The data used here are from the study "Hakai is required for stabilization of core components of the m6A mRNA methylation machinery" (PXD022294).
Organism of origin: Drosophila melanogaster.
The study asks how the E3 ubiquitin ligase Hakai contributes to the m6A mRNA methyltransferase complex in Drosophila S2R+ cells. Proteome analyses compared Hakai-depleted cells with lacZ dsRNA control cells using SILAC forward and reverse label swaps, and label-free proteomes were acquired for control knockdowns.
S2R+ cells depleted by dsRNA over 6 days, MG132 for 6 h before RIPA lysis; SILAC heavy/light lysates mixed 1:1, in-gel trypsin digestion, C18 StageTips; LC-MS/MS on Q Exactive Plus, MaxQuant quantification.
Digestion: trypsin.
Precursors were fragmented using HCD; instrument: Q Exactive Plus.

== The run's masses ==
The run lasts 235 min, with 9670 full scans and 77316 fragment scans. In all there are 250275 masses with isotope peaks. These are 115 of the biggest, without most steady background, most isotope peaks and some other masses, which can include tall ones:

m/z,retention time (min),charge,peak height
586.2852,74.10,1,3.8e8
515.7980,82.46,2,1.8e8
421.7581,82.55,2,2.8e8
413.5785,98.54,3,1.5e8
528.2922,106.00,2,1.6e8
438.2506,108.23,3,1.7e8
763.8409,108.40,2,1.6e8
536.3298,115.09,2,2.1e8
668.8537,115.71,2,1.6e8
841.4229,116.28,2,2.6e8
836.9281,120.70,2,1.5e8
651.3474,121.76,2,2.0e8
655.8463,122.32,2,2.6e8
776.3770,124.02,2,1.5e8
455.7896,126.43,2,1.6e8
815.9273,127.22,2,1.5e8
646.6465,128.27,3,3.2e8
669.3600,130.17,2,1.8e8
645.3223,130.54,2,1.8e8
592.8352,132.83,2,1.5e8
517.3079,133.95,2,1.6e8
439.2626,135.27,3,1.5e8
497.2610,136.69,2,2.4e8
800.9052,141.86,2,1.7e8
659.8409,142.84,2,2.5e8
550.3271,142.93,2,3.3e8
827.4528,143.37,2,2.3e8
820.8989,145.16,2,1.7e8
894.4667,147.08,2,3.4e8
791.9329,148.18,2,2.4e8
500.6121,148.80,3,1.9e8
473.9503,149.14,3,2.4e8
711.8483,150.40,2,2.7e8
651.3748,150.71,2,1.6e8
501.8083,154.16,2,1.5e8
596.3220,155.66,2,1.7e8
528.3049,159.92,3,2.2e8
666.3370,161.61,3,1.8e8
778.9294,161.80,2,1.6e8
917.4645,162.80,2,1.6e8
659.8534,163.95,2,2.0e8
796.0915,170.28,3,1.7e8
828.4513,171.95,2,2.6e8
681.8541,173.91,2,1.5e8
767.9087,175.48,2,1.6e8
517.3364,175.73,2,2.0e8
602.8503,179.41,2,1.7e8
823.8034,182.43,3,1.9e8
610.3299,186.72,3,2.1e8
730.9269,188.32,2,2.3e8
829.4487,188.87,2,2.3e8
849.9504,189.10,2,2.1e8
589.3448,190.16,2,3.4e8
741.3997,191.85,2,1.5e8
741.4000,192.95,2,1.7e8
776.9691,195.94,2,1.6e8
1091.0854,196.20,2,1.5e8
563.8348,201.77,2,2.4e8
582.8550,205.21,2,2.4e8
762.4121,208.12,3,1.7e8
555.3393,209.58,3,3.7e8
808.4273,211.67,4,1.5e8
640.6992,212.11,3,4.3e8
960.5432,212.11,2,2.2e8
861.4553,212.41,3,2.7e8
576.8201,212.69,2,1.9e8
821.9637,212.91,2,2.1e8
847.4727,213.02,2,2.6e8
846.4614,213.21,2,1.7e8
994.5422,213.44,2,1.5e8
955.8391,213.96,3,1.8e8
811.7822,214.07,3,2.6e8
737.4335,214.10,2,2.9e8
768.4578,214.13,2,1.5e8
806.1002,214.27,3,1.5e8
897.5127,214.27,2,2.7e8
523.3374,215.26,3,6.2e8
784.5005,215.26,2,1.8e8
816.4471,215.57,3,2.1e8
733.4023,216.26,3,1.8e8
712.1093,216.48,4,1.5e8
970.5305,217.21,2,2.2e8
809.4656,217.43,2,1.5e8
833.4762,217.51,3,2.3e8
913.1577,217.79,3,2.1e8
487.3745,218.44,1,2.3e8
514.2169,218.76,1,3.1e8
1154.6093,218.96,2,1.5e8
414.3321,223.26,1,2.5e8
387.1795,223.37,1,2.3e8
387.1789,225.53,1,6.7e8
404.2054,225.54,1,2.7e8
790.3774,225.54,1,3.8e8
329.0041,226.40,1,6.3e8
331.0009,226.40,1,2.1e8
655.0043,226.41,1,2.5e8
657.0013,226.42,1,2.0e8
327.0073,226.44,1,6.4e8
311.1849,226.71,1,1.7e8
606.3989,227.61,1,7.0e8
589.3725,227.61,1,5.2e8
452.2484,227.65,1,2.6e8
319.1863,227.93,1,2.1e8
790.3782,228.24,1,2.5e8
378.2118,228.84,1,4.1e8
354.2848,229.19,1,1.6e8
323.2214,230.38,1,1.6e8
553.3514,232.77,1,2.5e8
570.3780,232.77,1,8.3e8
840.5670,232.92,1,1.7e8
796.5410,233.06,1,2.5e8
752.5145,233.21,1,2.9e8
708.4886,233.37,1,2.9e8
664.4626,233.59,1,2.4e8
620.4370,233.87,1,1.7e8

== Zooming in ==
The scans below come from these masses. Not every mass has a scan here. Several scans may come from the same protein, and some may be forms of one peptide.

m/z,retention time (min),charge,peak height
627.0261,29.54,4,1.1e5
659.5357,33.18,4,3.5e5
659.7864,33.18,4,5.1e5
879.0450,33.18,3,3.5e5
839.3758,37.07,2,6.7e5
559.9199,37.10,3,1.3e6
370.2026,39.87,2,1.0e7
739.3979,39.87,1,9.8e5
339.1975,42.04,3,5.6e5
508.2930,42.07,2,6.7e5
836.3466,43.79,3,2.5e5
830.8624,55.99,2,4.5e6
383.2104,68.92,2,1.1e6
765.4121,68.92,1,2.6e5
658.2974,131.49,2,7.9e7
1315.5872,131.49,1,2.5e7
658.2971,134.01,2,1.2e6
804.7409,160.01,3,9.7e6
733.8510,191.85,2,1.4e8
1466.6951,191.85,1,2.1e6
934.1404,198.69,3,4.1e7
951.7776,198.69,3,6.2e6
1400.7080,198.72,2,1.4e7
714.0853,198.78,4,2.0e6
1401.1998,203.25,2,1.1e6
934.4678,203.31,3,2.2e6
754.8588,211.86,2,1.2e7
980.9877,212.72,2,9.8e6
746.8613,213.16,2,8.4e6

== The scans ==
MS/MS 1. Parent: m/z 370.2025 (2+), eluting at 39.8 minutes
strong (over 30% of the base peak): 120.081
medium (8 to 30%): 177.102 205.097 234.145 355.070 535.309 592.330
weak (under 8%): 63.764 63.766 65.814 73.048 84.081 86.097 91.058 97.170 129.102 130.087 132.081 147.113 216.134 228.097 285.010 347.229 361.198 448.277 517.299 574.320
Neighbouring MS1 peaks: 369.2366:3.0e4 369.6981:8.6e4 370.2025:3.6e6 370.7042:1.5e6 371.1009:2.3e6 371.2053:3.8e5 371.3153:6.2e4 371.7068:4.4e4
Annotation: 147.11 y1 +K | 234.15 y2 +S | 347.23 y3 +L | 448.28 y4 +T | 535.31 y5 +S | 592.33 y6 +G | 205.10 b2 +FG | 129.10 y1-H2O | 130.09 y1-NH3 | 216.13 y2-H2O | 517.30 y5-H2O | 574.32 y6-H2O | 177.10 a2 | 361.20 precursor-H2O++ | 84.08 imm(K-NH3) | 86.10 imm(L/I) | 120.08 imm(F)
Leading candidate: FGSTLSK
Confidence: 99%
Source protein: Hypoxia up-regulated protein 1 (Grp170, O46067)

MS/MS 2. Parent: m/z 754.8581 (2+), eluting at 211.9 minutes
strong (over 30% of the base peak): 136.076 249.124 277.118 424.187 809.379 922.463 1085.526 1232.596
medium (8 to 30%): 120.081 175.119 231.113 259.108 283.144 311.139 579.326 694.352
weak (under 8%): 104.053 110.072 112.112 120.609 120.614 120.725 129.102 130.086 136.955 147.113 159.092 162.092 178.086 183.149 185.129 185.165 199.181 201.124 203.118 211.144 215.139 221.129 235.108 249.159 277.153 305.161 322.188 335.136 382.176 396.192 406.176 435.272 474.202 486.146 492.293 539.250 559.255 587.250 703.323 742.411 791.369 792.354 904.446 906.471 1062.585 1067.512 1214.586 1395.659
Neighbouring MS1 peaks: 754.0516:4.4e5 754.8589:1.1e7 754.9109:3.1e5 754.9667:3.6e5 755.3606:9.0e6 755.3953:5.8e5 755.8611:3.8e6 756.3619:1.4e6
Annotation: 175.12 y1 +R | 322.19 y2 +F | 435.27 y3 +I | 492.29 y4 +G | 579.33 y5 +S | 694.35 y6 +D | 809.38 y7 +D | 922.46 y8 +L | 1085.53 y9 +Y | 1232.60 y10 +F | 1395.66 y11 +Y | 277.12 b2 +[Acetyl]-AY | 424.19 b3 +F | 587.25 b4 +Y | 305.16 y2-NH3 | 791.37 y7-H2O | 792.35 y7-NH3 | 904.45 y8-H2O | 1067.51 y9-H2O | 1214.59 y10-H2O | 259.11 b2-H2O | 406.18 b3-H2O | 249.12 a2 | 396.19 a3 | 559.26 a4 | 249.16 internal YL-CO | 277.15 internal YL | 283.14 internal YF-CO | 311.14 internal YF | 474.20 internal YFY | 539.25 internal FYLD | 120.08 imm(F) | 136.08 imm(Y)
Leading candidate: [Acetyl]-AYFYLDDSGIFR
Confidence: 80%
Source protein: Hypoxia up-regulated protein 1 (Grp170, O46067), if the peptide is right

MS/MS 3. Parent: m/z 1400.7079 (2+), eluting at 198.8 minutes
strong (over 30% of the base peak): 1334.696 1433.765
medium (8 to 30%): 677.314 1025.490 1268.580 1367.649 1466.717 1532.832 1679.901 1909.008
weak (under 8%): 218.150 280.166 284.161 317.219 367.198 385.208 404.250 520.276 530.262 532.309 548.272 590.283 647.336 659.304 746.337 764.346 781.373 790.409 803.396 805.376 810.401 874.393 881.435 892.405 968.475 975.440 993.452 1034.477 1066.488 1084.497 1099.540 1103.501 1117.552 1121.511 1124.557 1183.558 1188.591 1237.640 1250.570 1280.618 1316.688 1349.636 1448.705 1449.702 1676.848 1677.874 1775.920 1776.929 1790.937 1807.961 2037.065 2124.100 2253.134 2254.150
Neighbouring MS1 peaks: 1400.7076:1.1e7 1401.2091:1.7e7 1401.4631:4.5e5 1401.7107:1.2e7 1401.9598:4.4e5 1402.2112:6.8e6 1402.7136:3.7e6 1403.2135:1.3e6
Annotation: 218.15 y2 +AK | 317.22 y3 +V | 404.25 y4 +S | 532.31 y5 +Q | 647.34 y6 +D | 810.40 y7 +Y | 881.44 y8 +A | 968.48 y9 +S | 1025.49 y10 +G | 1124.56 y11 +V | 1237.64 y12 +L | 1334.70 y13 +P | 1433.77 y14 +V | 1532.83 y15 +V | 1679.90 y16 +F | 1807.96 y17 +Q | 1909.01 y18 +T | 2037.07 y19 +Q | 2124.10 y20 +S | 2253.13 y21 +E | 284.16 b3 +SPV | 385.21 b4 +T | 548.27 b5 +Y | 677.31 b6 +E | 764.35 b7 +S | 892.41 b8 +Q | 993.45 b9 +T | 1121.51 b10 +Q | 1268.58 b11 +F | 1367.65 b12 +V | 1466.72 b13 +V | 1676.85 b15 +PL | 1775.92 b16 +V | 1316.69 y13-H2O | 1790.94 y17-NH3 | 367.20 b4-H2O | 530.26 b5-H2O | 659.30 b6-H2O | 746.34 b7-H2O | 874.39 b8-H2O | 975.44 b9-H2O | 1103.50 b10-H2O | 1250.57 b11-H2O | 1349.64 b12-H2O | 1448.71 b13-H2O | 1449.70 b13-NH3 | 520.28 a5 | 590.28 internal PVTYE | 1776.93 b16 13C | 2254.15 y21 13C
Leading candidate: SPVTYESQTQFVVPLVGSAYDQSVAK
Confidence: 99%
Source protein: Hypoxia up-regulated protein 1 (Grp170, O46067)

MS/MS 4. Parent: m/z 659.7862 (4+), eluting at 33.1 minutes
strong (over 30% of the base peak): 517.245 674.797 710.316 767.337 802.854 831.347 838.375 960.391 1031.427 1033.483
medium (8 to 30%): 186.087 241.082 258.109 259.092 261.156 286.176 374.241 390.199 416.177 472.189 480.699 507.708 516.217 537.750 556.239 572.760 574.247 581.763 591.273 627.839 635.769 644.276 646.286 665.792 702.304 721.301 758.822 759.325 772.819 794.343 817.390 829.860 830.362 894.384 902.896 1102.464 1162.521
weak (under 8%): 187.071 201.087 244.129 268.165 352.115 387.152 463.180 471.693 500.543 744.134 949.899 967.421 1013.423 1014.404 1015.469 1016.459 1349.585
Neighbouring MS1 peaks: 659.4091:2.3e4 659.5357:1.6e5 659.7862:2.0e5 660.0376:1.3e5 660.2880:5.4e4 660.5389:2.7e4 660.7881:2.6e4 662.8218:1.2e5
Annotation: 390.20 y3 +NEK | 721.30 y6 +SED | 1033.48 y9 +PSK | 517.25 y9++ | 1162.52 y10 +E | 581.76 y10++ | 646.29 y11++ +E | 674.80 y12++ +G | 710.32 y13++ +A | 767.34 y14++ +N | 802.85 y15++ +A | 838.38 y16++ +A | 902.90 y17++ +E | 967.42 y18++ +E | 244.13 b2 +KD | 574.25 b5 +NSE | 702.30 b6 +Q | 831.35 b7 +E | 416.18 b7++ | 960.39 b8 +E | 480.70 b8++ | 1031.43 b9 +A | 516.22 b9++ | 1102.46 b10 +A | 644.28 b12++ +NA | 1015.47 y9-H2O | 1016.46 y9-NH3 | 572.76 y10-H2O++ | 665.79 y12-H2O++ | 758.82 y14-NH3++ | 794.34 y15-NH3++ | 829.86 y16-NH3++ | 894.38 y17-NH3++ | 556.24 b5-H2O | 471.69 b8-H2O++ | 472.19 b8-NH3++ | 1013.42 b9-H2O | 1014.40 b9-NH3 | 507.71 b9-NH3++ | 635.77 b12-NH3++ | 186.09 internal AN | 187.07 internal GE | 201.09 internal EA | 241.08 internal EE-H2O | 258.11 internal EQ | 259.09 internal EE | 387.15 internal EQE | 759.33 y14-NH3++ 13C | 830.36 y16-NH3++ 13C
Leading candidate: KDNSEQEEAANAGEEPSKSEDNEK via the M+1 peak
Confidence: 99%
Source protein: Hypoxia up-regulated protein 1 (Grp170, O46067)

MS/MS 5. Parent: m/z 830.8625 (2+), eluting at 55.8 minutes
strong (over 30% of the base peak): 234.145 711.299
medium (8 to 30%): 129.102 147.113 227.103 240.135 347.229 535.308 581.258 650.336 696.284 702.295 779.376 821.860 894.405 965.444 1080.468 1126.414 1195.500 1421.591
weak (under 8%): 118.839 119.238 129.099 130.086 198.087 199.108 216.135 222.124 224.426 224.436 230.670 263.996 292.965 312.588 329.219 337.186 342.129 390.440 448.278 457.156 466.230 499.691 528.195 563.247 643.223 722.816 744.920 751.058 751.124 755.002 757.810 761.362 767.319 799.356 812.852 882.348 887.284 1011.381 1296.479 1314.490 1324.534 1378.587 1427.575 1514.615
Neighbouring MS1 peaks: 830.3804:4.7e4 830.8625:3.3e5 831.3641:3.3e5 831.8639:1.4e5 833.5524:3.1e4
Annotation: 147.11 y1 +K | 234.15 y2 +S | 347.23 y3 +L | 448.28 y4 +T | 535.31 y5 +S | 650.34 y6 +D | 779.38 y7 +E | 894.41 y8 +D | 965.44 y9 +A | 1080.47 y10 +D | 1195.50 y11 +D | 1324.53 y12 +E | 1421.59 y13 +P | 711.30 y13++ | 240.14 b2 +[Gln->pyro-Glu]-QK | 337.19 b3 +P | 466.23 b4 +E | 581.26 b5 +D | 696.28 b6 +D | 767.32 b7 +A | 882.35 b8 +D | 1011.38 b9 +E | 1126.41 b10 +D | 1314.49 b12 +ST | 1427.58 b13 +L | 1514.62 b14 +S | 757.81 b14++ | 129.10 y1-H2O | 130.09 y1-NH3 | 216.14 y2-H2O | 329.22 y3-H2O | 761.36 y7-H2O | 702.30 y13-H2O++ | 222.12 b2-H2O | 563.25 b5-H2O | 1296.48 b12-H2O | 821.86 precursor-H2O++ | 199.11 internal PE-CO | 227.10 internal PE | 342.13 internal PED | 457.16 internal PEDD | 528.20 internal PEDDA | 643.22 internal PEDDAD
Leading candidate: [Gln->pyro-Glu]-QKPEDDADEDSTLSK
Confidence: 99%
Source protein: Hypoxia up-regulated protein 1 (Grp170, O46067)

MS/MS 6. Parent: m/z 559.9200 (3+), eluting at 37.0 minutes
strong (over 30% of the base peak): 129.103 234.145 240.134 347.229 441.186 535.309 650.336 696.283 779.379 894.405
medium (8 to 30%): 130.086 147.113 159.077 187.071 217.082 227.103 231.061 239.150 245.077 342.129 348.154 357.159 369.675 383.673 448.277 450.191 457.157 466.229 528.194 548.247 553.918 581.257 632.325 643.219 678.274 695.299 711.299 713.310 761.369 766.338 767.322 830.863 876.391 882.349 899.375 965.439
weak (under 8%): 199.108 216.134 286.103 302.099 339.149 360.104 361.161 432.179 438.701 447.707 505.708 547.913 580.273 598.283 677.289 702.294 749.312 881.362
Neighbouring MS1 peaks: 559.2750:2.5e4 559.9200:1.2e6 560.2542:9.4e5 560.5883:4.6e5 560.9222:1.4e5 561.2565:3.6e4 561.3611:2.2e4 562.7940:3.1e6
Against scan 5, this peptide measures about 17.03 Da heavier. Recurring here: that scan's y3, y4, y5, y6, y7, y8, y9 and y13++. Moved by the same mass: that scan's b5 to 598.28, b6 to 713.31, b8 to 899.38.
Annotation: 147.11 y1 +K | 234.15 y2 +S | 347.23 y3 +L | 448.28 y4 +T | 535.31 y5 +S | 650.34 y6 +D | 779.38 y7 +E | 894.41 y8 +D | 447.71 y8++ | 965.44 y9 +A | 711.30 y13++ | 598.28 b5 | 713.31 b6 +D | 357.16 b6++ | 899.38 b8 +AD | 450.19 b8++ | 129.10 y1-H2O | 130.09 y1-NH3 | 216.13 y2-H2O | 632.33 y6-H2O | 761.37 y7-H2O | 876.39 y8-H2O | 438.70 y8-H2O++ | 702.29 y13-H2O++ | 239.15 b2-H2O | 240.13 b2-NH3 | 466.23 b4-NH3 | 580.27 b5-H2O | 581.26 b5-NH3 | 695.30 b6-H2O | 696.28 b6-NH3 | 348.15 b6-H2O++ | 767.32 b7-NH3 | 383.67 b7-H2O++ | 881.36 b8-H2O | 882.35 b8-NH3 | 441.19 b8-H2O++ | 505.71 b9-H2O++ | 553.92 precursor-H2O+++ | 159.08 internal DA-CO | 187.07 internal DA | 199.11 internal PE-CO | 217.08 internal ED-CO | 227.10 internal PE | 231.06 internal DD | 245.08 internal ED | 302.10 internal DDA | 342.13 internal PED | 360.10 internal EDD | 457.16 internal PEDD | 528.19 internal PEDDA | 643.22 internal PEDDAD
Leading candidate: QKPEDDADEDSTLSK
Confidence: 99%
Source protein: Hypoxia up-regulated protein 1 (Grp170, O46067)

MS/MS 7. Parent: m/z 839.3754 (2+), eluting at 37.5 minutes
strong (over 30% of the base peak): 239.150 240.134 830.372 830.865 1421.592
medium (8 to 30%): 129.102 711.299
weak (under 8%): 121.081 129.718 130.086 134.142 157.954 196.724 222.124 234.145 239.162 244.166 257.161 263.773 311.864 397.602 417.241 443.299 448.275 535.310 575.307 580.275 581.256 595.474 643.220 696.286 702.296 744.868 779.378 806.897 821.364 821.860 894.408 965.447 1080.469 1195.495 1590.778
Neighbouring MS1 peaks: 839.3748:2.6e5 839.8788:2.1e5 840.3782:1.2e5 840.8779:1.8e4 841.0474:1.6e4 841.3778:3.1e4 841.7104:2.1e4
The same neutral mass as scan 6, at another charge and at about the same time. The peaks in common include that scan's y2, y4, y5, y7, y8, y9 and y13++.
Annotation: 234.15 y2 +SK | 448.28 y4 +TL | 535.31 y5 +S | 779.38 y7 +ED | 894.41 y8 +D | 965.45 y9 +A | 1080.47 y10 +D | 1195.50 y11 +D | 1421.59 y13 +PE | 711.30 y13++ | 257.16 b2 +QK | 129.10 y1-H2O | 130.09 y1-NH3 | 702.30 y13-H2O++ | 239.15 b2-H2O | 240.13 b2-NH3 | 580.28 b5-H2O | 581.26 b5-NH3 | 696.29 b6-NH3 | 830.37 precursor-H2O++ | 830.87 precursor-NH3++ | 643.22 internal PEDDAD
Leading candidate: QKPEDDADEDSTLSK
Confidence: 99%
Source protein: Hypoxia up-regulated protein 1 (Grp170, O46067)

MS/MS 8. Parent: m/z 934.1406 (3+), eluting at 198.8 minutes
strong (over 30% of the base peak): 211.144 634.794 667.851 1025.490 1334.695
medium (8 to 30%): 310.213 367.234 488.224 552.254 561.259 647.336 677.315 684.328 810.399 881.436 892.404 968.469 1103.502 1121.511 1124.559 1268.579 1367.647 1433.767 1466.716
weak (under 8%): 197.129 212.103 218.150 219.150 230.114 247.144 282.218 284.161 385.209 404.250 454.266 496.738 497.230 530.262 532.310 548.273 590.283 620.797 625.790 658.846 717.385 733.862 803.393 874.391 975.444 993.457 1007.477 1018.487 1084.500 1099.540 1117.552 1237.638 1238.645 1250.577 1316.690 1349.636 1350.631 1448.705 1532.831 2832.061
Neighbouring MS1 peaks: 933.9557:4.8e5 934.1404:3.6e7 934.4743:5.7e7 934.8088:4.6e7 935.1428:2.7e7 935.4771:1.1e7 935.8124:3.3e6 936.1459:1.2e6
Same neutral mass as scan 3, at another charge and at about the same time. Shared peaks include scan 3's y8, y9, y10, y11, y12, y13, y14 and y15.
Annotation: 218.15 y2 +AK | 404.25 y4 +SV | 532.31 y5 +Q | 647.34 y6 +D | 810.40 y7 +Y | 881.44 y8 +A | 968.47 y9 +S | 1025.49 y10 +G | 1124.56 y11 +V | 1237.64 y12 +L | 1334.70 y13 +P | 667.85 y13++ | 1433.77 y14 +V | 717.39 y14++ | 1532.83 y15 +V | 284.16 b3 +SPV | 385.21 b4 +T | 548.27 b5 +Y | 677.32 b6 +E | 892.40 b8 +SQ | 993.46 b9 +T | 1121.51 b10 +Q | 1268.58 b11 +F | 1367.65 b12 +V | 1466.72 b13 +V | 1007.48 y10-H2O | 1316.69 y13-H2O | 658.85 y13-H2O++ | 530.26 b5-H2O | 874.39 b8-H2O | 975.44 b9-H2O | 1103.50 b10-H2O | 1250.58 b11-H2O | 1349.64 b12-H2O | 1350.63 b12-NH3 | 1448.71 b13-H2O | 197.13 internal PV | 211.14 internal PL | 212.10 internal QT-H2O | 219.15 internal FV-CO | 230.11 internal QT | 247.14 internal FV | 310.21 internal VPL | 367.23 internal PLVG | 454.27 internal PLVGS | 590.28 internal PVTYE | 1238.65 y12 13C
Leading candidate: SPVTYESQTQFVVPLVGSAYDQSVAK
Confidence: 90%
Also possible: PSVTYESQTQFVVPLVGSAYDQSVAK [5%]
Source protein: Hypoxia up-regulated protein 1 (Grp170, O46067)

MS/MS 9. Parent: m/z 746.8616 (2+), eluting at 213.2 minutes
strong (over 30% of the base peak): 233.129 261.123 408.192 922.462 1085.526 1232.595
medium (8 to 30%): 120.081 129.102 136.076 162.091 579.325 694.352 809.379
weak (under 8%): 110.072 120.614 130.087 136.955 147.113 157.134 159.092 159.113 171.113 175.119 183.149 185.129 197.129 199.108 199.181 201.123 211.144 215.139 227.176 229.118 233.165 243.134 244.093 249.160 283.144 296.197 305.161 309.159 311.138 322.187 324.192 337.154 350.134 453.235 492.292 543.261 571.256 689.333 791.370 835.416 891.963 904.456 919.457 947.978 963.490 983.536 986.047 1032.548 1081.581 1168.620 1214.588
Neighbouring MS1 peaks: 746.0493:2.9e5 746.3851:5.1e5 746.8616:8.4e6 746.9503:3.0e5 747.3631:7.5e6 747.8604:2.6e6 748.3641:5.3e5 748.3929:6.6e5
Annotation: 175.12 y1 +R | 322.19 y2 +F | 492.29 y4 +GI | 579.33 y5 +S | 694.35 y6 +D | 809.38 y7 +D | 922.46 y8 +L | 1085.53 y9 +Y | 543.26 y9++ | 1232.60 y10 +F | 261.12 b2 +[Delta:H(2)C(2)]-AY | 408.19 b3 +F | 571.26 b4 +Y | 305.16 y2-NH3 | 791.37 y7-H2O | 904.46 y8-H2O | 1214.59 y10-H2O | 689.33 y11-H2O++ | 233.13 a2 | 171.11 internal GI | 201.12 internal LD-CO | 229.12 internal LD | 283.14 internal YF-CO | 311.14 internal YF | 120.08 imm(F) | 136.08 imm(Y)
Leading candidate: [Delta:H(2)C(2)]-AYFYLDDSGIFR
Confidence: 80%
Source protein: Hypoxia up-regulated protein 1 (Grp170, O46067), if the peptide is right

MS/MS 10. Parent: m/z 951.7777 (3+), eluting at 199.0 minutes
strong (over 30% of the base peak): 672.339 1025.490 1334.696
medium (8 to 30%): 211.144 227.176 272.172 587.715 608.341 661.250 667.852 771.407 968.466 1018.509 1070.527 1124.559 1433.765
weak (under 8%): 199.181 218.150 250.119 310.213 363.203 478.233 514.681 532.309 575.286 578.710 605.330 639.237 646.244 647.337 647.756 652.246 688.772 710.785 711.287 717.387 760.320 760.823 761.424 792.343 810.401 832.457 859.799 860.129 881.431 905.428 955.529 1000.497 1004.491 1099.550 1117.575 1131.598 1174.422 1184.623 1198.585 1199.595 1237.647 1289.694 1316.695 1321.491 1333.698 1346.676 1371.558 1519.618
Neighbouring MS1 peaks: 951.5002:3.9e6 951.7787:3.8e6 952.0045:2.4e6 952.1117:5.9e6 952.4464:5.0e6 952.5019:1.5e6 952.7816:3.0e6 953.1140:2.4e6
Compared with scan 3, the neutral mass is about 52.91 Da heavier. The peaks in common include scan 3's y7, y8, y9, y10, y11, y12, y13 and y14. Moved by the same mass: scan 3's b10 to 1174.42, b11 to 1321.49, b13 to 1519.62.
Annotation: 218.15 y2 +AK | 532.31 y5 +QSV | 647.34 y6 +D | 810.40 y7 +Y | 881.43 y8 +A | 968.47 y9 +S | 1025.49 y10 +G | 1124.56 y11 +V | 1237.65 y12 +L | 1334.70 y13 +P | 667.85 y13++ | 1433.77 y14 +V | 717.39 y14++ | 1174.42 b10 | 1321.49 b11 +F | 1519.62 b13 +VV | 1316.70 y13-H2O | 310.21 internal VPL
Leading candidate: SPVTYESQTQFVVPLVGSAYDQSVAK plus an iron(III) ion in place of three protons (+52.911 Da), site not determined
Confidence: 90%
Source protein: Hypoxia up-regulated protein 1 (Grp170, O46067)

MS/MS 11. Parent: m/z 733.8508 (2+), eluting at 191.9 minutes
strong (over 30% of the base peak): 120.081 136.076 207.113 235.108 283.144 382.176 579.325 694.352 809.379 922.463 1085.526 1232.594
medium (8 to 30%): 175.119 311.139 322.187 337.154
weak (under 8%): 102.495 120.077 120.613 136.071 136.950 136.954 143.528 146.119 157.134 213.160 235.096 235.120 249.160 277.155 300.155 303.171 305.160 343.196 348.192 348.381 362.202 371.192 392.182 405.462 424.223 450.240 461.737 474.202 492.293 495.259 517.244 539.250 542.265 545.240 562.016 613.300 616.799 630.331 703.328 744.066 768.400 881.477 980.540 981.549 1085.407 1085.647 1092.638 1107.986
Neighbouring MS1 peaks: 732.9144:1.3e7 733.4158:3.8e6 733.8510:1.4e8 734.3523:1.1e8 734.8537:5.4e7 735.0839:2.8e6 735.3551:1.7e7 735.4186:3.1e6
Annotation: 175.12 y1 +R | 322.19 y2 +F | 492.29 y4 +GI | 579.33 y5 +S | 694.35 y6 +D | 809.38 y7 +D | 922.46 y8 +L | 461.74 y8++ | 1085.53 y9 +Y | 1232.59 y10 +F | 616.80 y10++ | 235.11 b2 +AY | 382.18 b3 +F | 545.24 b4 +Y | 305.16 y2-NH3 | 207.11 a2 | 517.24 a4 | 249.16 internal YL-CO | 277.16 internal YL | 283.14 internal YF-CO | 311.14 internal YF | 392.18 internal YLD | 424.22 internal FYL | 474.20 internal YFY | 539.25 internal FYLD | 120.08 imm(F) | 136.08 imm(Y)
Leading candidate: AYFYLDDSGIFR
Confidence: 99%
Source protein: Hypoxia up-regulated protein 1 (Grp170, O46067)

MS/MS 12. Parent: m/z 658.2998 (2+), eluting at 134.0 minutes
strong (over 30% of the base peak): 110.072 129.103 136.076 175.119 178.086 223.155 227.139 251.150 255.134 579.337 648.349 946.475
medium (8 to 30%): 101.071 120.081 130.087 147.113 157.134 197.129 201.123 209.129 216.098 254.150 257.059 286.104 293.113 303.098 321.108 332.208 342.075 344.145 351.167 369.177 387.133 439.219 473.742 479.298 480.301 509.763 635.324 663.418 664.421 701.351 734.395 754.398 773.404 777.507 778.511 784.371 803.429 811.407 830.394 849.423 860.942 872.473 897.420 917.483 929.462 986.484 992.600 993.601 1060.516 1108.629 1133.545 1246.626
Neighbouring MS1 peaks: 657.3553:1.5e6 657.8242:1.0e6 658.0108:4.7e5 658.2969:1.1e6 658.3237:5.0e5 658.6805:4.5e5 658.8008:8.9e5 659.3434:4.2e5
Annotation: 147.11 y1 +K | 439.22 y3 +YE | 701.35 y5 +YV | 830.39 y6 +E | 929.46 y7 +V | 986.48 y8 +G | 387.13 b3 +C[Nethylmaleimide]TG | 129.10 y1-H2O | 130.09 y1-NH3 | 136.08 imm(Y)
Leading candidate: C[Nethylmaleimide]TGVEYVYEK
Confidence: 90%
Source protein: Hypoxia up-regulated protein 1 (Grp170, O46067)

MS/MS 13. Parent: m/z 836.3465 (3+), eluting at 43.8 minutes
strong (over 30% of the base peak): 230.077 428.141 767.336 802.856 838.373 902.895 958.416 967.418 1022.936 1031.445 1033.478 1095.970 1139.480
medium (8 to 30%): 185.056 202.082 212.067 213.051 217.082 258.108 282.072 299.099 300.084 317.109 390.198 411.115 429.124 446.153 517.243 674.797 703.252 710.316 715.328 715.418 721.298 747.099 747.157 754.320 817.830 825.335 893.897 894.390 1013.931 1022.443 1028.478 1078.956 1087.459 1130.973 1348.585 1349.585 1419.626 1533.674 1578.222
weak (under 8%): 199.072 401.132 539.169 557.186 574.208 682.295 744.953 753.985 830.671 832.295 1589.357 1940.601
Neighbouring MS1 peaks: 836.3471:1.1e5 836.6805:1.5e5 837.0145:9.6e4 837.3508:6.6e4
Annotation: 390.20 y3 +NEK | 721.30 y6 +SED | 1033.48 y9 +PSK | 517.24 y9++ | 1348.59 y12 +GEE | 674.80 y12++ | 1419.63 y13 +A | 710.32 y13++ | 1533.67 y14 +N | 767.34 y14++ | 802.86 y15++ +A | 838.37 y16++ +A | 902.90 y17++ +E | 967.42 y18++ +E | 1031.45 y19++ +Q | 1095.97 y20++ +E | 1139.48 y21++ +S | 230.08 b2 +DN | 317.11 b3 +S | 446.15 b4 +E | 574.21 b5 +Q | 703.25 b6 +E | 832.30 b7 +E | 893.90 y17-H2O++ | 894.39 y17-NH3++ | 958.42 y18-H2O++ | 1022.44 y19-H2O++ | 1022.94 y19-NH3++ | 1087.46 y20-NH3++ | 1130.97 y21-NH3++ | 212.07 b2-H2O | 213.05 b2-NH3 | 299.10 b3-H2O | 300.08 b3-NH3 | 428.14 b4-H2O | 429.12 b4-NH3 | 557.19 b5-NH3 | 202.08 a2 | 830.67 precursor-NH3+++ | 199.07 internal SE-H2O | 217.08 internal SE | 258.11 internal EQ | 1349.59 y12 13C
Leading candidate: DNSEQEEAANAGEEPSKSEDNEK
Confidence: 99%
Source protein: Hypoxia up-regulated protein 1 (Grp170, O46067)

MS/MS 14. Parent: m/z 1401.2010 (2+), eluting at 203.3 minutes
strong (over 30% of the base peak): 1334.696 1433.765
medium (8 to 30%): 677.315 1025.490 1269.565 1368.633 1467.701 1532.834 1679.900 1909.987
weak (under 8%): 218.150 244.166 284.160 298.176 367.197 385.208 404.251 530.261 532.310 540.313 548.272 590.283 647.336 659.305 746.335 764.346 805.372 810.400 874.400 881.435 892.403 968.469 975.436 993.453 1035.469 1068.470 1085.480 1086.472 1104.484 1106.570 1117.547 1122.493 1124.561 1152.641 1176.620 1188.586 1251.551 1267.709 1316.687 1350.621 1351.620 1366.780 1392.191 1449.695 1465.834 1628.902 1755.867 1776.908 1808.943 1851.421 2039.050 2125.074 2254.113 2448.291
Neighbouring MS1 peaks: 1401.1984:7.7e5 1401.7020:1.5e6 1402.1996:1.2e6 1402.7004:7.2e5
Against scan 3, this peptide measures about 0.99 Da heavier. Shared peaks include scan 3's y8, y9, y10, y11, y13, y14, y15 and y16. Moved by the same mass: scan 3's b10 to 1122.49, b11 to 1269.57, b12 to 1368.63, b13 to 1467.70, b16 to 1776.91.
Annotation: 218.15 y2 +AK | 404.25 y4 +SV | 532.31 y5 +Q | 647.34 y6 +D | 810.40 y7 +Y | 881.44 y8 +A | 968.47 y9 +S | 1025.49 y10 +G | 1124.56 y11 +V | 1334.70 y13 +PL | 1433.77 y14 +V | 1532.83 y15 +V | 1679.90 y16 +F | 1808.94 y17 +Q[Deamidated] | 1909.99 y18 +T | 2125.07 y20 +SQ | 2254.11 y21 +E | 284.16 b3 +SPV | 385.21 b4 +T | 548.27 b5 +Y | 677.32 b6 +E | 764.35 b7 +S | 892.40 b8 +Q | 993.45 b9 +T | 1122.49 b10 +Q[Deamidated] | 1269.57 b11 +F | 1368.63 b12 +V | 1467.70 b13 +V | 1776.91 b16 +PLV | 1316.69 y13-H2O | 367.20 b4-H2O | 530.26 b5-H2O | 659.31 b6-H2O | 746.34 b7-H2O | 874.40 b8-H2O | 975.44 b9-H2O | 1104.48 b10-H2O | 1251.55 b11-H2O | 1350.62 b12-H2O | 1449.70 b13-H2O | 1392.19 precursor-H2O++ | 298.18 internal PVT | 590.28 internal PVTYE | 1351.62 b12-H2O 13C
Leading candidate: SPVTYESQTQ[Deamidated]FVVPLVGSAYDQSVAK
Confidence: 99%
Source protein: Hypoxia up-regulated protein 1 (Grp170, O46067)

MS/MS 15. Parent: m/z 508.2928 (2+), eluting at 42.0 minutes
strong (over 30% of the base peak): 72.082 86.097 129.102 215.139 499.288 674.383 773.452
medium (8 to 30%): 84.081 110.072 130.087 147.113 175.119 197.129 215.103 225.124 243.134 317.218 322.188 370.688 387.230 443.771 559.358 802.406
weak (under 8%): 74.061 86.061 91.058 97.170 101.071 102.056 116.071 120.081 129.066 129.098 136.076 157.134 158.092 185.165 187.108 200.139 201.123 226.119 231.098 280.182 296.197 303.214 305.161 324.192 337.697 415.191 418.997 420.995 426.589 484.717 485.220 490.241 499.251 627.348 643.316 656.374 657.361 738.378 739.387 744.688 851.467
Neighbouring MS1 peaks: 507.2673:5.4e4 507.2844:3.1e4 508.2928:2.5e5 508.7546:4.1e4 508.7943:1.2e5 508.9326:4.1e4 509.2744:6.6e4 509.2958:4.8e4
Annotation: 147.11 y1 +K | 317.22 y3 +GI | 559.36 y5 +NK | 280.18 y5++ | 674.38 y6 +D | 337.70 y6++ | 773.45 y7 +V | 387.23 y7++ | 443.77 y8++ +L | 243.13 b2 +EL | 129.10 y1-H2O | 130.09 y1-NH3 | 656.37 y6-H2O | 657.36 y6-NH3 | 225.12 b2-H2O | 324.19 b3-H2O | 738.38 b7-H2O | 851.47 b8-H2O | 102.06 a1 | 215.14 a2 | 499.29 precursor-H2O++ | 187.11 internal VD-CO | 215.10 internal VD | 415.19 internal DNKG | 72.08 imm(V) | 84.08 imm(K-NH3) | 86.10 imm(L/I)
Leading candidate: ELVDNKGIK
Confidence: 99%
Source protein: Hypoxia up-regulated protein 1 (Grp170, O46067)

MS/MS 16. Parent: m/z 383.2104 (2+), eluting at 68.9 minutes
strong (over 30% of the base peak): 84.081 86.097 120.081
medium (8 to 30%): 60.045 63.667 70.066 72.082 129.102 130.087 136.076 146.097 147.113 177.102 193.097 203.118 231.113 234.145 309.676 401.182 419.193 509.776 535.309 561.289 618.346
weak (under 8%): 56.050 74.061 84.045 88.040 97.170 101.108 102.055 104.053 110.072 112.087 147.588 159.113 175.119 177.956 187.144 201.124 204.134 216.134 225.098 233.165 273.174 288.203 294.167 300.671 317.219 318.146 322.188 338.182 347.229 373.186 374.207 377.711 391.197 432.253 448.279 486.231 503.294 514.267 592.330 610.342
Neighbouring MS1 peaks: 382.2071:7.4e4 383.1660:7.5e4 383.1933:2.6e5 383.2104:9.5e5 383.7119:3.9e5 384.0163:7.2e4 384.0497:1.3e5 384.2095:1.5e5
Relative to scan 1, this peptide measures about 26.02 Da heavier. Recurring here: scan 1's y1, y2, y3, y4, y5 and y6. Moved by the same mass: that scan's b2 to 231.11.
Annotation: 147.11 y1 +K | 234.15 y2 +S | 347.23 y3 +L | 448.28 y4 +T | 535.31 y5 +S | 592.33 y6 +G | 231.11 b2 +[Delta:H(2)C(2)]-FG | 318.15 b3 +S | 419.19 b4 +T | 129.10 y1-H2O | 130.09 y1-NH3 | 216.13 y2-H2O | 401.18 b4-H2O | 514.27 b5-H2O | 146.10 a1 | 203.12 a2 | 391.20 a4 | 374.21 precursor-H2O++ | 201.12 internal LS | 60.05 imm(S) | 74.06 imm(T) | 84.08 imm(K-NH3) | 86.10 imm(L/I) | 101.11 imm(K) | 120.08 imm(F)
Leading candidate: [Delta:H(2)C(2)]-FGSTLSK
Confidence: 85%
Source protein: Hypoxia up-regulated protein 1 (Grp170, O46067)

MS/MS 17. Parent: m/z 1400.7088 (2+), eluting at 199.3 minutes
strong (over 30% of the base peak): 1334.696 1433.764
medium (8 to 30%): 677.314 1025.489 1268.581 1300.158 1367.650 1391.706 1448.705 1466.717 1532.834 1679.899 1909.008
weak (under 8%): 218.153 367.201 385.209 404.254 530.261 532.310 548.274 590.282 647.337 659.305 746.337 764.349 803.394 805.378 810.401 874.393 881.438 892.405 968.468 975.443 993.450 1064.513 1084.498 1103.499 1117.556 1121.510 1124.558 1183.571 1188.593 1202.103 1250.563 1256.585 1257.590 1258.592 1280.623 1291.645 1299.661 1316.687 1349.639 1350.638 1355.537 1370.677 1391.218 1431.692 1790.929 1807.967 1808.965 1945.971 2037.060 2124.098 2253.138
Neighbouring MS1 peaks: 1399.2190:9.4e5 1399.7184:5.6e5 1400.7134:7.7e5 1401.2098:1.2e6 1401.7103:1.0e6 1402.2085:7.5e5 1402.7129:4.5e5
Same precursor as scan 3 and at about the same time. The peaks in common include scan 3's y14, y15, y16, y17, y18, y19, y20 and y21.
Annotation: 218.15 y2 +AK | 404.25 y4 +SV | 532.31 y5 +Q | 647.34 y6 +D | 810.40 y7 +Y | 881.44 y8 +A | 968.47 y9 +S | 1025.49 y10 +G | 1124.56 y11 +V | 1334.70 y13 +PL | 1433.76 y14 +V | 1532.83 y15 +V | 1679.90 y16 +F | 1807.97 y17 +Q | 1909.01 y18 +T | 2037.06 y19 +Q | 2124.10 y20 +S | 2253.14 y21 +E | 385.21 b4 | 548.27 b5 +Y | 677.31 b6 +E | 764.35 b7 +S | 892.41 b8 +Q | 993.45 b9 +T | 1121.51 b10 +Q | 1268.58 b11 +F | 1367.65 b12 +V | 1466.72 b13 +V | 1316.69 y13-H2O | 1790.93 y17-NH3 | 1299.66 y24-H2O++ | 1300.16 y24-NH3++ | 367.20 b4-H2O | 530.26 b5-H2O | 659.31 b6-H2O | 746.34 b7-H2O | 874.39 b8-H2O | 975.44 b9-H2O | 1103.50 b10-H2O | 1250.56 b11-H2O | 1349.64 b12-H2O | 1448.71 b13-H2O | 1391.71 precursor-H2O++ | 590.28 internal PVTYE | 1350.64 b12-H2O 13C | 1808.97 y17 13C
Leading candidate: SPVTYESQTQFVVPLVGSAYDQSVAK
Confidence: 99%
Source protein: Hypoxia up-regulated protein 1 (Grp170, O46067)

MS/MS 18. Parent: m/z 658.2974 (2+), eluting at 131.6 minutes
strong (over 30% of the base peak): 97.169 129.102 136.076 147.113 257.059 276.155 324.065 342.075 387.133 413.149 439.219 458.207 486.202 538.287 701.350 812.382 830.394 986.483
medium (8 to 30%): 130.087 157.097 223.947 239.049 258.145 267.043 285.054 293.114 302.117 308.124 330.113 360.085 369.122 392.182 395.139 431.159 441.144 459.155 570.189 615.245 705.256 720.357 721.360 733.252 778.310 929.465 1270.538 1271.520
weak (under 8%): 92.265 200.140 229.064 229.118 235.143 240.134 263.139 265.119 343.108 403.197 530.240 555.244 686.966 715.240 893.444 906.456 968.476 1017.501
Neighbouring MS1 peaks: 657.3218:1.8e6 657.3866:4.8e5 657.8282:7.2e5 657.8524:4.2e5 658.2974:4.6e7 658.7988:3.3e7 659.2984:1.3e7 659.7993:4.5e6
Same precursor as scan 12, but 2 min earlier. Shared peaks include scan 12's b3, y1, y3, y5, y6, y7 and y8.
Annotation: 147.11 y1 +K | 276.16 y2 +E | 439.22 y3 +Y | 538.29 y4 +V | 701.35 y5 +Y | 830.39 y6 +E | 929.47 y7 +V | 986.48 y8 +G | 330.11 b2 +C[Nethylmaleimide]T | 387.13 b3 +G | 486.20 b4 +V | 615.25 b5 +E | 778.31 b6 +Y | 129.10 y1-H2O | 130.09 y1-NH3 | 258.15 y2-H2O | 812.38 y6-H2O | 968.48 y8-H2O | 369.12 b3-H2O | 302.12 a2 | 458.21 a4 | 157.10 internal GV | 229.12 internal VE | 235.14 internal YV-CO | 263.14 internal YV | 265.12 internal EY-CO | 293.11 internal EY | 392.18 internal VEY | 555.24 internal EYVY | 136.08 imm(Y)
Leading candidate: C[Nethylmaleimide]TGVEYVYEK
Confidence: 99%
Source protein: Hypoxia up-regulated protein 1 (Grp170, O46067)

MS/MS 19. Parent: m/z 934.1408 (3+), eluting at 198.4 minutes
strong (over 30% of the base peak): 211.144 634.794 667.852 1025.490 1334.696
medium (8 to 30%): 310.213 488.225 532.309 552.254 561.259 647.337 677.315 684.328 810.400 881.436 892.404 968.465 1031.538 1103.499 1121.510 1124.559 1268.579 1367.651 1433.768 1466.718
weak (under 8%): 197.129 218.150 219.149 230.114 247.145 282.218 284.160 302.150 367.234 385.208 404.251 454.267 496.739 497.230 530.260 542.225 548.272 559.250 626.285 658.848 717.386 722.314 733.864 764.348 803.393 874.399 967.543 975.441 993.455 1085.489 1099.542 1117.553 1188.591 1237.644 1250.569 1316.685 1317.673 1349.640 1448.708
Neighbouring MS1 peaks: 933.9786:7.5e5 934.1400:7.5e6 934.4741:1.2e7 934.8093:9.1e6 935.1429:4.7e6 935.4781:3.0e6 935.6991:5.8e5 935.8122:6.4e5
The same precursor as scan 8 and at about the same time. The peaks in common include that scan's y9, y10, y11, y12, y13, y13++, y14 and y14++.
Annotation: 218.15 y2 +AK | 404.25 y4 +SV | 532.31 y5 +Q | 647.34 y6 +D | 810.40 y7 +Y | 881.44 y8 +A | 968.47 y9 +S | 1025.49 y10 +G | 1124.56 y11 +V | 1237.64 y12 +L | 1334.70 y13 +P | 667.85 y13++ | 1433.77 y14 +V | 717.39 y14++ | 284.16 b3 +SPV | 385.21 b4 +T | 548.27 b5 +Y | 677.32 b6 +E | 764.35 b7 +S | 892.40 b8 +Q | 993.46 b9 +T | 1121.51 b10 +Q | 1268.58 b11 +F | 1367.65 b12 +V | 1466.72 b13 +V | 1316.69 y13-H2O | 1317.67 y13-NH3 | 658.85 y13-H2O++ | 530.26 b5-H2O | 874.40 b8-H2O | 975.44 b9-H2O | 1103.50 b10-H2O | 1250.57 b11-H2O | 1349.64 b12-H2O | 1448.71 b13-H2O | 197.13 internal PV | 211.14 internal PL | 219.15 internal FV-CO | 230.11 internal QT | 247.15 internal FV | 310.21 internal VPL | 367.23 internal PLVG | 454.27 internal PLVGS
Leading candidate: SPVTYESQTQFVVPLVGSAYDQSVAK
Confidence: 90%
Also possible: PSVTYESQTQFVVPLVGSAYDQSVAK [5%]
Source protein: Hypoxia up-regulated protein 1 (Grp170, O46067)

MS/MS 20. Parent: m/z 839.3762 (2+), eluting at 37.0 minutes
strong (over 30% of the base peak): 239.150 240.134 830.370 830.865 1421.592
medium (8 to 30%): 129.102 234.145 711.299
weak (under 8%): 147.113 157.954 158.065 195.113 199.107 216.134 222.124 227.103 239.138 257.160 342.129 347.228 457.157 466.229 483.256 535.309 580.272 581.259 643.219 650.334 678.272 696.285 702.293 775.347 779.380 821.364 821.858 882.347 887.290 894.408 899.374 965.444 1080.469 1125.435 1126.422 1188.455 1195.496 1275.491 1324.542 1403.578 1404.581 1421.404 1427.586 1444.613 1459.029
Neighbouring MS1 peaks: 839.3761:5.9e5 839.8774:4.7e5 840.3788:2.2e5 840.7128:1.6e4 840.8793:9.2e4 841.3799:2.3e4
The same neutral mass as scan 6, in a different charge state and at about the same time. Recurring here: that scan's y2, y3, y5, y6, y7, y8, y9 and y13++.
Annotation: 147.11 y1 +K | 234.15 y2 +S | 347.23 y3 +L | 535.31 y5 +ST | 650.33 y6 +D | 779.38 y7 +E | 894.41 y8 +D | 965.44 y9 +A | 1080.47 y10 +D | 1195.50 y11 +D | 1324.54 y12 +E | 1421.59 y13 +P | 711.30 y13++ | 775.35 y14++ +K | 257.16 b2 +QK | 483.26 b4 +PE | 899.37 b8 | 1444.61 b13 | 129.10 y1-H2O | 216.13 y2-H2O | 1403.58 y13-H2O | 702.29 y13-H2O++ | 239.15 b2-H2O | 240.13 b2-NH3 | 466.23 b4-NH3 | 580.27 b5-H2O | 581.26 b5-NH3 | 696.29 b6-NH3 | 882.35 b8-NH3 | 1125.44 b10-H2O | 1126.42 b10-NH3 | 1427.59 b13-NH3 | 830.37 precursor-H2O++ | 830.87 precursor-NH3++ | 199.11 internal PE-CO | 227.10 internal PE | 342.13 internal PED | 457.16 internal PEDD | 643.22 internal PEDDAD | 1404.58 y13-H2O 13C
Leading candidate: QKPEDDADEDSTLSK
Confidence: 99%
Source protein: Hypoxia up-regulated protein 1 (Grp170, O46067)

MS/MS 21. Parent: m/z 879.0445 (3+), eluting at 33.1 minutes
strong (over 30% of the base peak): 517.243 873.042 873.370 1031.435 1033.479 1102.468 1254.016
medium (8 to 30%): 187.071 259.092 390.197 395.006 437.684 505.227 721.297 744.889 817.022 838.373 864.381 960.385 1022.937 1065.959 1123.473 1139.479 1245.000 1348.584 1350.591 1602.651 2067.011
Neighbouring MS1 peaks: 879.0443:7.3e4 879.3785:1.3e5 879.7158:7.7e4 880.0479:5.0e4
Against scan 13, the neutral mass is about 128.09 Da heavier. Recurring here: that scan's y3, y6, y9, y9++, y12, y16++ and y21++. Shifted by that mass: scan 13's b7 to 960.39 (b8 here).
Annotation: 390.20 y3 +NEK | 505.23 y4 +D | 721.30 y6 +SE | 1033.48 y9 +PSK | 517.24 y9++ | 1348.58 y12 +GEE | 838.37 y16++ | 1139.48 y21++ | 1254.02 y23++ +DN | 960.39 b8 | 1031.44 b9 +A | 1102.47 b10 +A | 1602.65 b15 | 1065.96 b20++ | 1123.47 b21++ +D | 1245.00 b23++ +NE | 1022.94 y19-NH3++ | 873.04 precursor-H2O+++ | 873.37 precursor-NH3+++ | 187.07 internal GE | 259.09 internal EE
Leading candidate: KDNSEQEEAANAGEEPSKSEDNEK
Confidence: 90%
Source protein: Hypoxia up-regulated protein 1 (Grp170, O46067)

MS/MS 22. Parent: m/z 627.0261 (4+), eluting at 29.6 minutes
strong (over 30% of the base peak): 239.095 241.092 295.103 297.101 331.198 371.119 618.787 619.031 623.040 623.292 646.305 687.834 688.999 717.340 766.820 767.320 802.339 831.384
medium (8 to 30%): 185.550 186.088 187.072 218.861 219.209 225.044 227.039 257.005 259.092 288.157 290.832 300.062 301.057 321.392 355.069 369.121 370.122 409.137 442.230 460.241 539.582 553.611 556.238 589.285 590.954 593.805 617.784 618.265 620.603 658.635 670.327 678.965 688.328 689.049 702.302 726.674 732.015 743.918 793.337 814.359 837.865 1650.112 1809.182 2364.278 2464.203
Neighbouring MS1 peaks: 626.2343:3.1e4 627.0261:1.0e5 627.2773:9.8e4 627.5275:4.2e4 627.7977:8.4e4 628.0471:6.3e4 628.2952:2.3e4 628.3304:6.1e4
Annotation: 331.20 y3 +PSK | 460.24 y4 +E | 589.29 y5 +E | 646.31 y6 +G | 717.34 y7 +A | 831.38 y8 +N | 187.07 b2 +EG | 702.30 b12++ | 766.82 b13++ +E | 802.34 b14++ +A | 837.87 b15++ +A | 620.60 b17+++ +NA | 442.23 y4-H2O | 814.36 y8-NH3 | 793.34 b14-H2O++ | 767.32 b13++ 13C
Leading candidate: EGEEKKDNSEQEEAANAGEEPSK
Confidence: 90%
Source protein: Hypoxia up-regulated protein 1 (Grp170, O46067)

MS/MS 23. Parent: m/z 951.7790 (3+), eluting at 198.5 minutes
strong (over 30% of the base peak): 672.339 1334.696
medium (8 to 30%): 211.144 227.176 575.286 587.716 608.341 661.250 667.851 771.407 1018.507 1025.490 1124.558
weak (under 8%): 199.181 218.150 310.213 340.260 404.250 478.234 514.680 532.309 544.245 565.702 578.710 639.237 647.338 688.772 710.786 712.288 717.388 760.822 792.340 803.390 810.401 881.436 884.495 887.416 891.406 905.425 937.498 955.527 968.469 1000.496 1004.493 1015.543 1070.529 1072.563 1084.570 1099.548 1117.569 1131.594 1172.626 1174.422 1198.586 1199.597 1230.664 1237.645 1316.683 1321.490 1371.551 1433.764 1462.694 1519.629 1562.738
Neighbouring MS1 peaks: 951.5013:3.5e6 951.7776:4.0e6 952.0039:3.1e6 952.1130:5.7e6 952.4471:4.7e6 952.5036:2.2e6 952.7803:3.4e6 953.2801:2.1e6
Same precursor as scan 10 and at about the same time. The peaks in common include scan 10's y9, y10, y11, y12, y13, y13++, y14 and y14++.
Annotation: 218.15 y2 +AK | 404.25 y4 +SV | 532.31 y5 +Q | 647.34 y6 +D | 810.40 y7 +Y | 881.44 y8 +A | 968.47 y9 +S | 1025.49 y10 +G | 1124.56 y11 +V | 1237.65 y12 +L | 1334.70 y13 +P | 667.85 y13++ | 1433.76 y14 +V | 717.39 y14++ | 1174.42 b10 | 1321.49 b11 +F | 1519.63 b13 +VV | 1316.68 y13-H2O | 310.21 internal VPL
Leading candidate: SPVTYESQTQFVVPLVGSAYDQSVAK, carrying an iron(III) ion in place of three protons (+52.911 Da) at an undetermined site
Confidence: 90%
Source protein: Hypoxia up-regulated protein 1 (Grp170, O46067)

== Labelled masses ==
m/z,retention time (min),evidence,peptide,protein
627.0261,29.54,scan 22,EGEEKKDNSEQEEAANAGEEPSK,Grp170
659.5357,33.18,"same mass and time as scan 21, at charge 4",KDNSEQEEAANAGEEPSKSEDNEK,Grp170
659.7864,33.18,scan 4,KDNSEQEEAANAGEEPSKSEDNEK via the M+1 peak,Grp170
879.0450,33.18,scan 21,KDNSEQEEAANAGEEPSKSEDNEK,Grp170
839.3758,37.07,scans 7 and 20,QKPEDDADEDSTLSK,Grp170
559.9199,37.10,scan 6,QKPEDDADEDSTLSK,Grp170
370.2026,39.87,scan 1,FGSTLSK,Grp170
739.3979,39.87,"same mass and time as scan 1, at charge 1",FGSTLSK,Grp170
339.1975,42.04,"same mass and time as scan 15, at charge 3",ELVDNKGIK,Grp170
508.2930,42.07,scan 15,ELVDNKGIK,Grp170
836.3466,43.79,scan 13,DNSEQEEAANAGEEPSKSEDNEK,Grp170
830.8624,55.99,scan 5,[Gln->pyro-Glu]-QKPEDDADEDSTLSK,Grp170
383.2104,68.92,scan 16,[Delta:H(2)C(2)]-FGSTLSK,Grp170
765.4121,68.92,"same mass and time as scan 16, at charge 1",[Delta:H(2)C(2)]-FGSTLSK,Grp170
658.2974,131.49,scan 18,C[Nethylmaleimide]TGVEYVYEK,Grp170
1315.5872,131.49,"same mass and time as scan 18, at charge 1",C[Nethylmaleimide]TGVEYVYEK,Grp170
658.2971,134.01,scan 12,C[Nethylmaleimide]TGVEYVYEK,Grp170
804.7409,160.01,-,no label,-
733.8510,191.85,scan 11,AYFYLDDSGIFR,Grp170
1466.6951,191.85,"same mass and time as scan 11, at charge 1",AYFYLDDSGIFR,Grp170
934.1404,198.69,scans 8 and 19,SPVTYESQTQFVVPLVGSAYDQSVAK,Grp170
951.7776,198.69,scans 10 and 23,"SPVTYESQTQFVVPLVGSAYDQSVAK, carrying an iron(III) ion in place of three protons (+52.911 Da) at an undetermined site",Grp170
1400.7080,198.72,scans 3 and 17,SPVTYESQTQFVVPLVGSAYDQSVAK,Grp170
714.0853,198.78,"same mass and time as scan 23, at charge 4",SPVTYESQTQFVVPLVGSAYDQSVAK + an iron(III) ion in place of three protons (+52.911 Da) (site open),Grp170
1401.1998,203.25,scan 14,SPVTYESQTQ[Deamidated]FVVPLVGSAYDQSVAK,Grp170
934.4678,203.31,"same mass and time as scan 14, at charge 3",SPVTYESQTQ[Deamidated]FVVPLVGSAYDQSVAK,Grp170
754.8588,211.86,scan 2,[Acetyl]-AYFYLDDSGIFR (uncertain),"Grp170, if the peptide is right"
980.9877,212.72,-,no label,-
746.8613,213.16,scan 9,[Delta:H(2)C(2)]-AYFYLDDSGIFR (uncertain),"Grp170, if the peptide is right"

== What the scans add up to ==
- Scans 1, 3, 4, 5, 6, 7, 8, 10, 11, 12, 13, 14, 15, 16, 17, 18, 19, 20, 21, 22 and 23: 9 peptides of Hypoxia up-regulated protein 1 (Grp170, O46067). These scans cover residues 516-568, 573-601 and 635-660 of its 923 residues. Scans 2 and 9 may belong here too.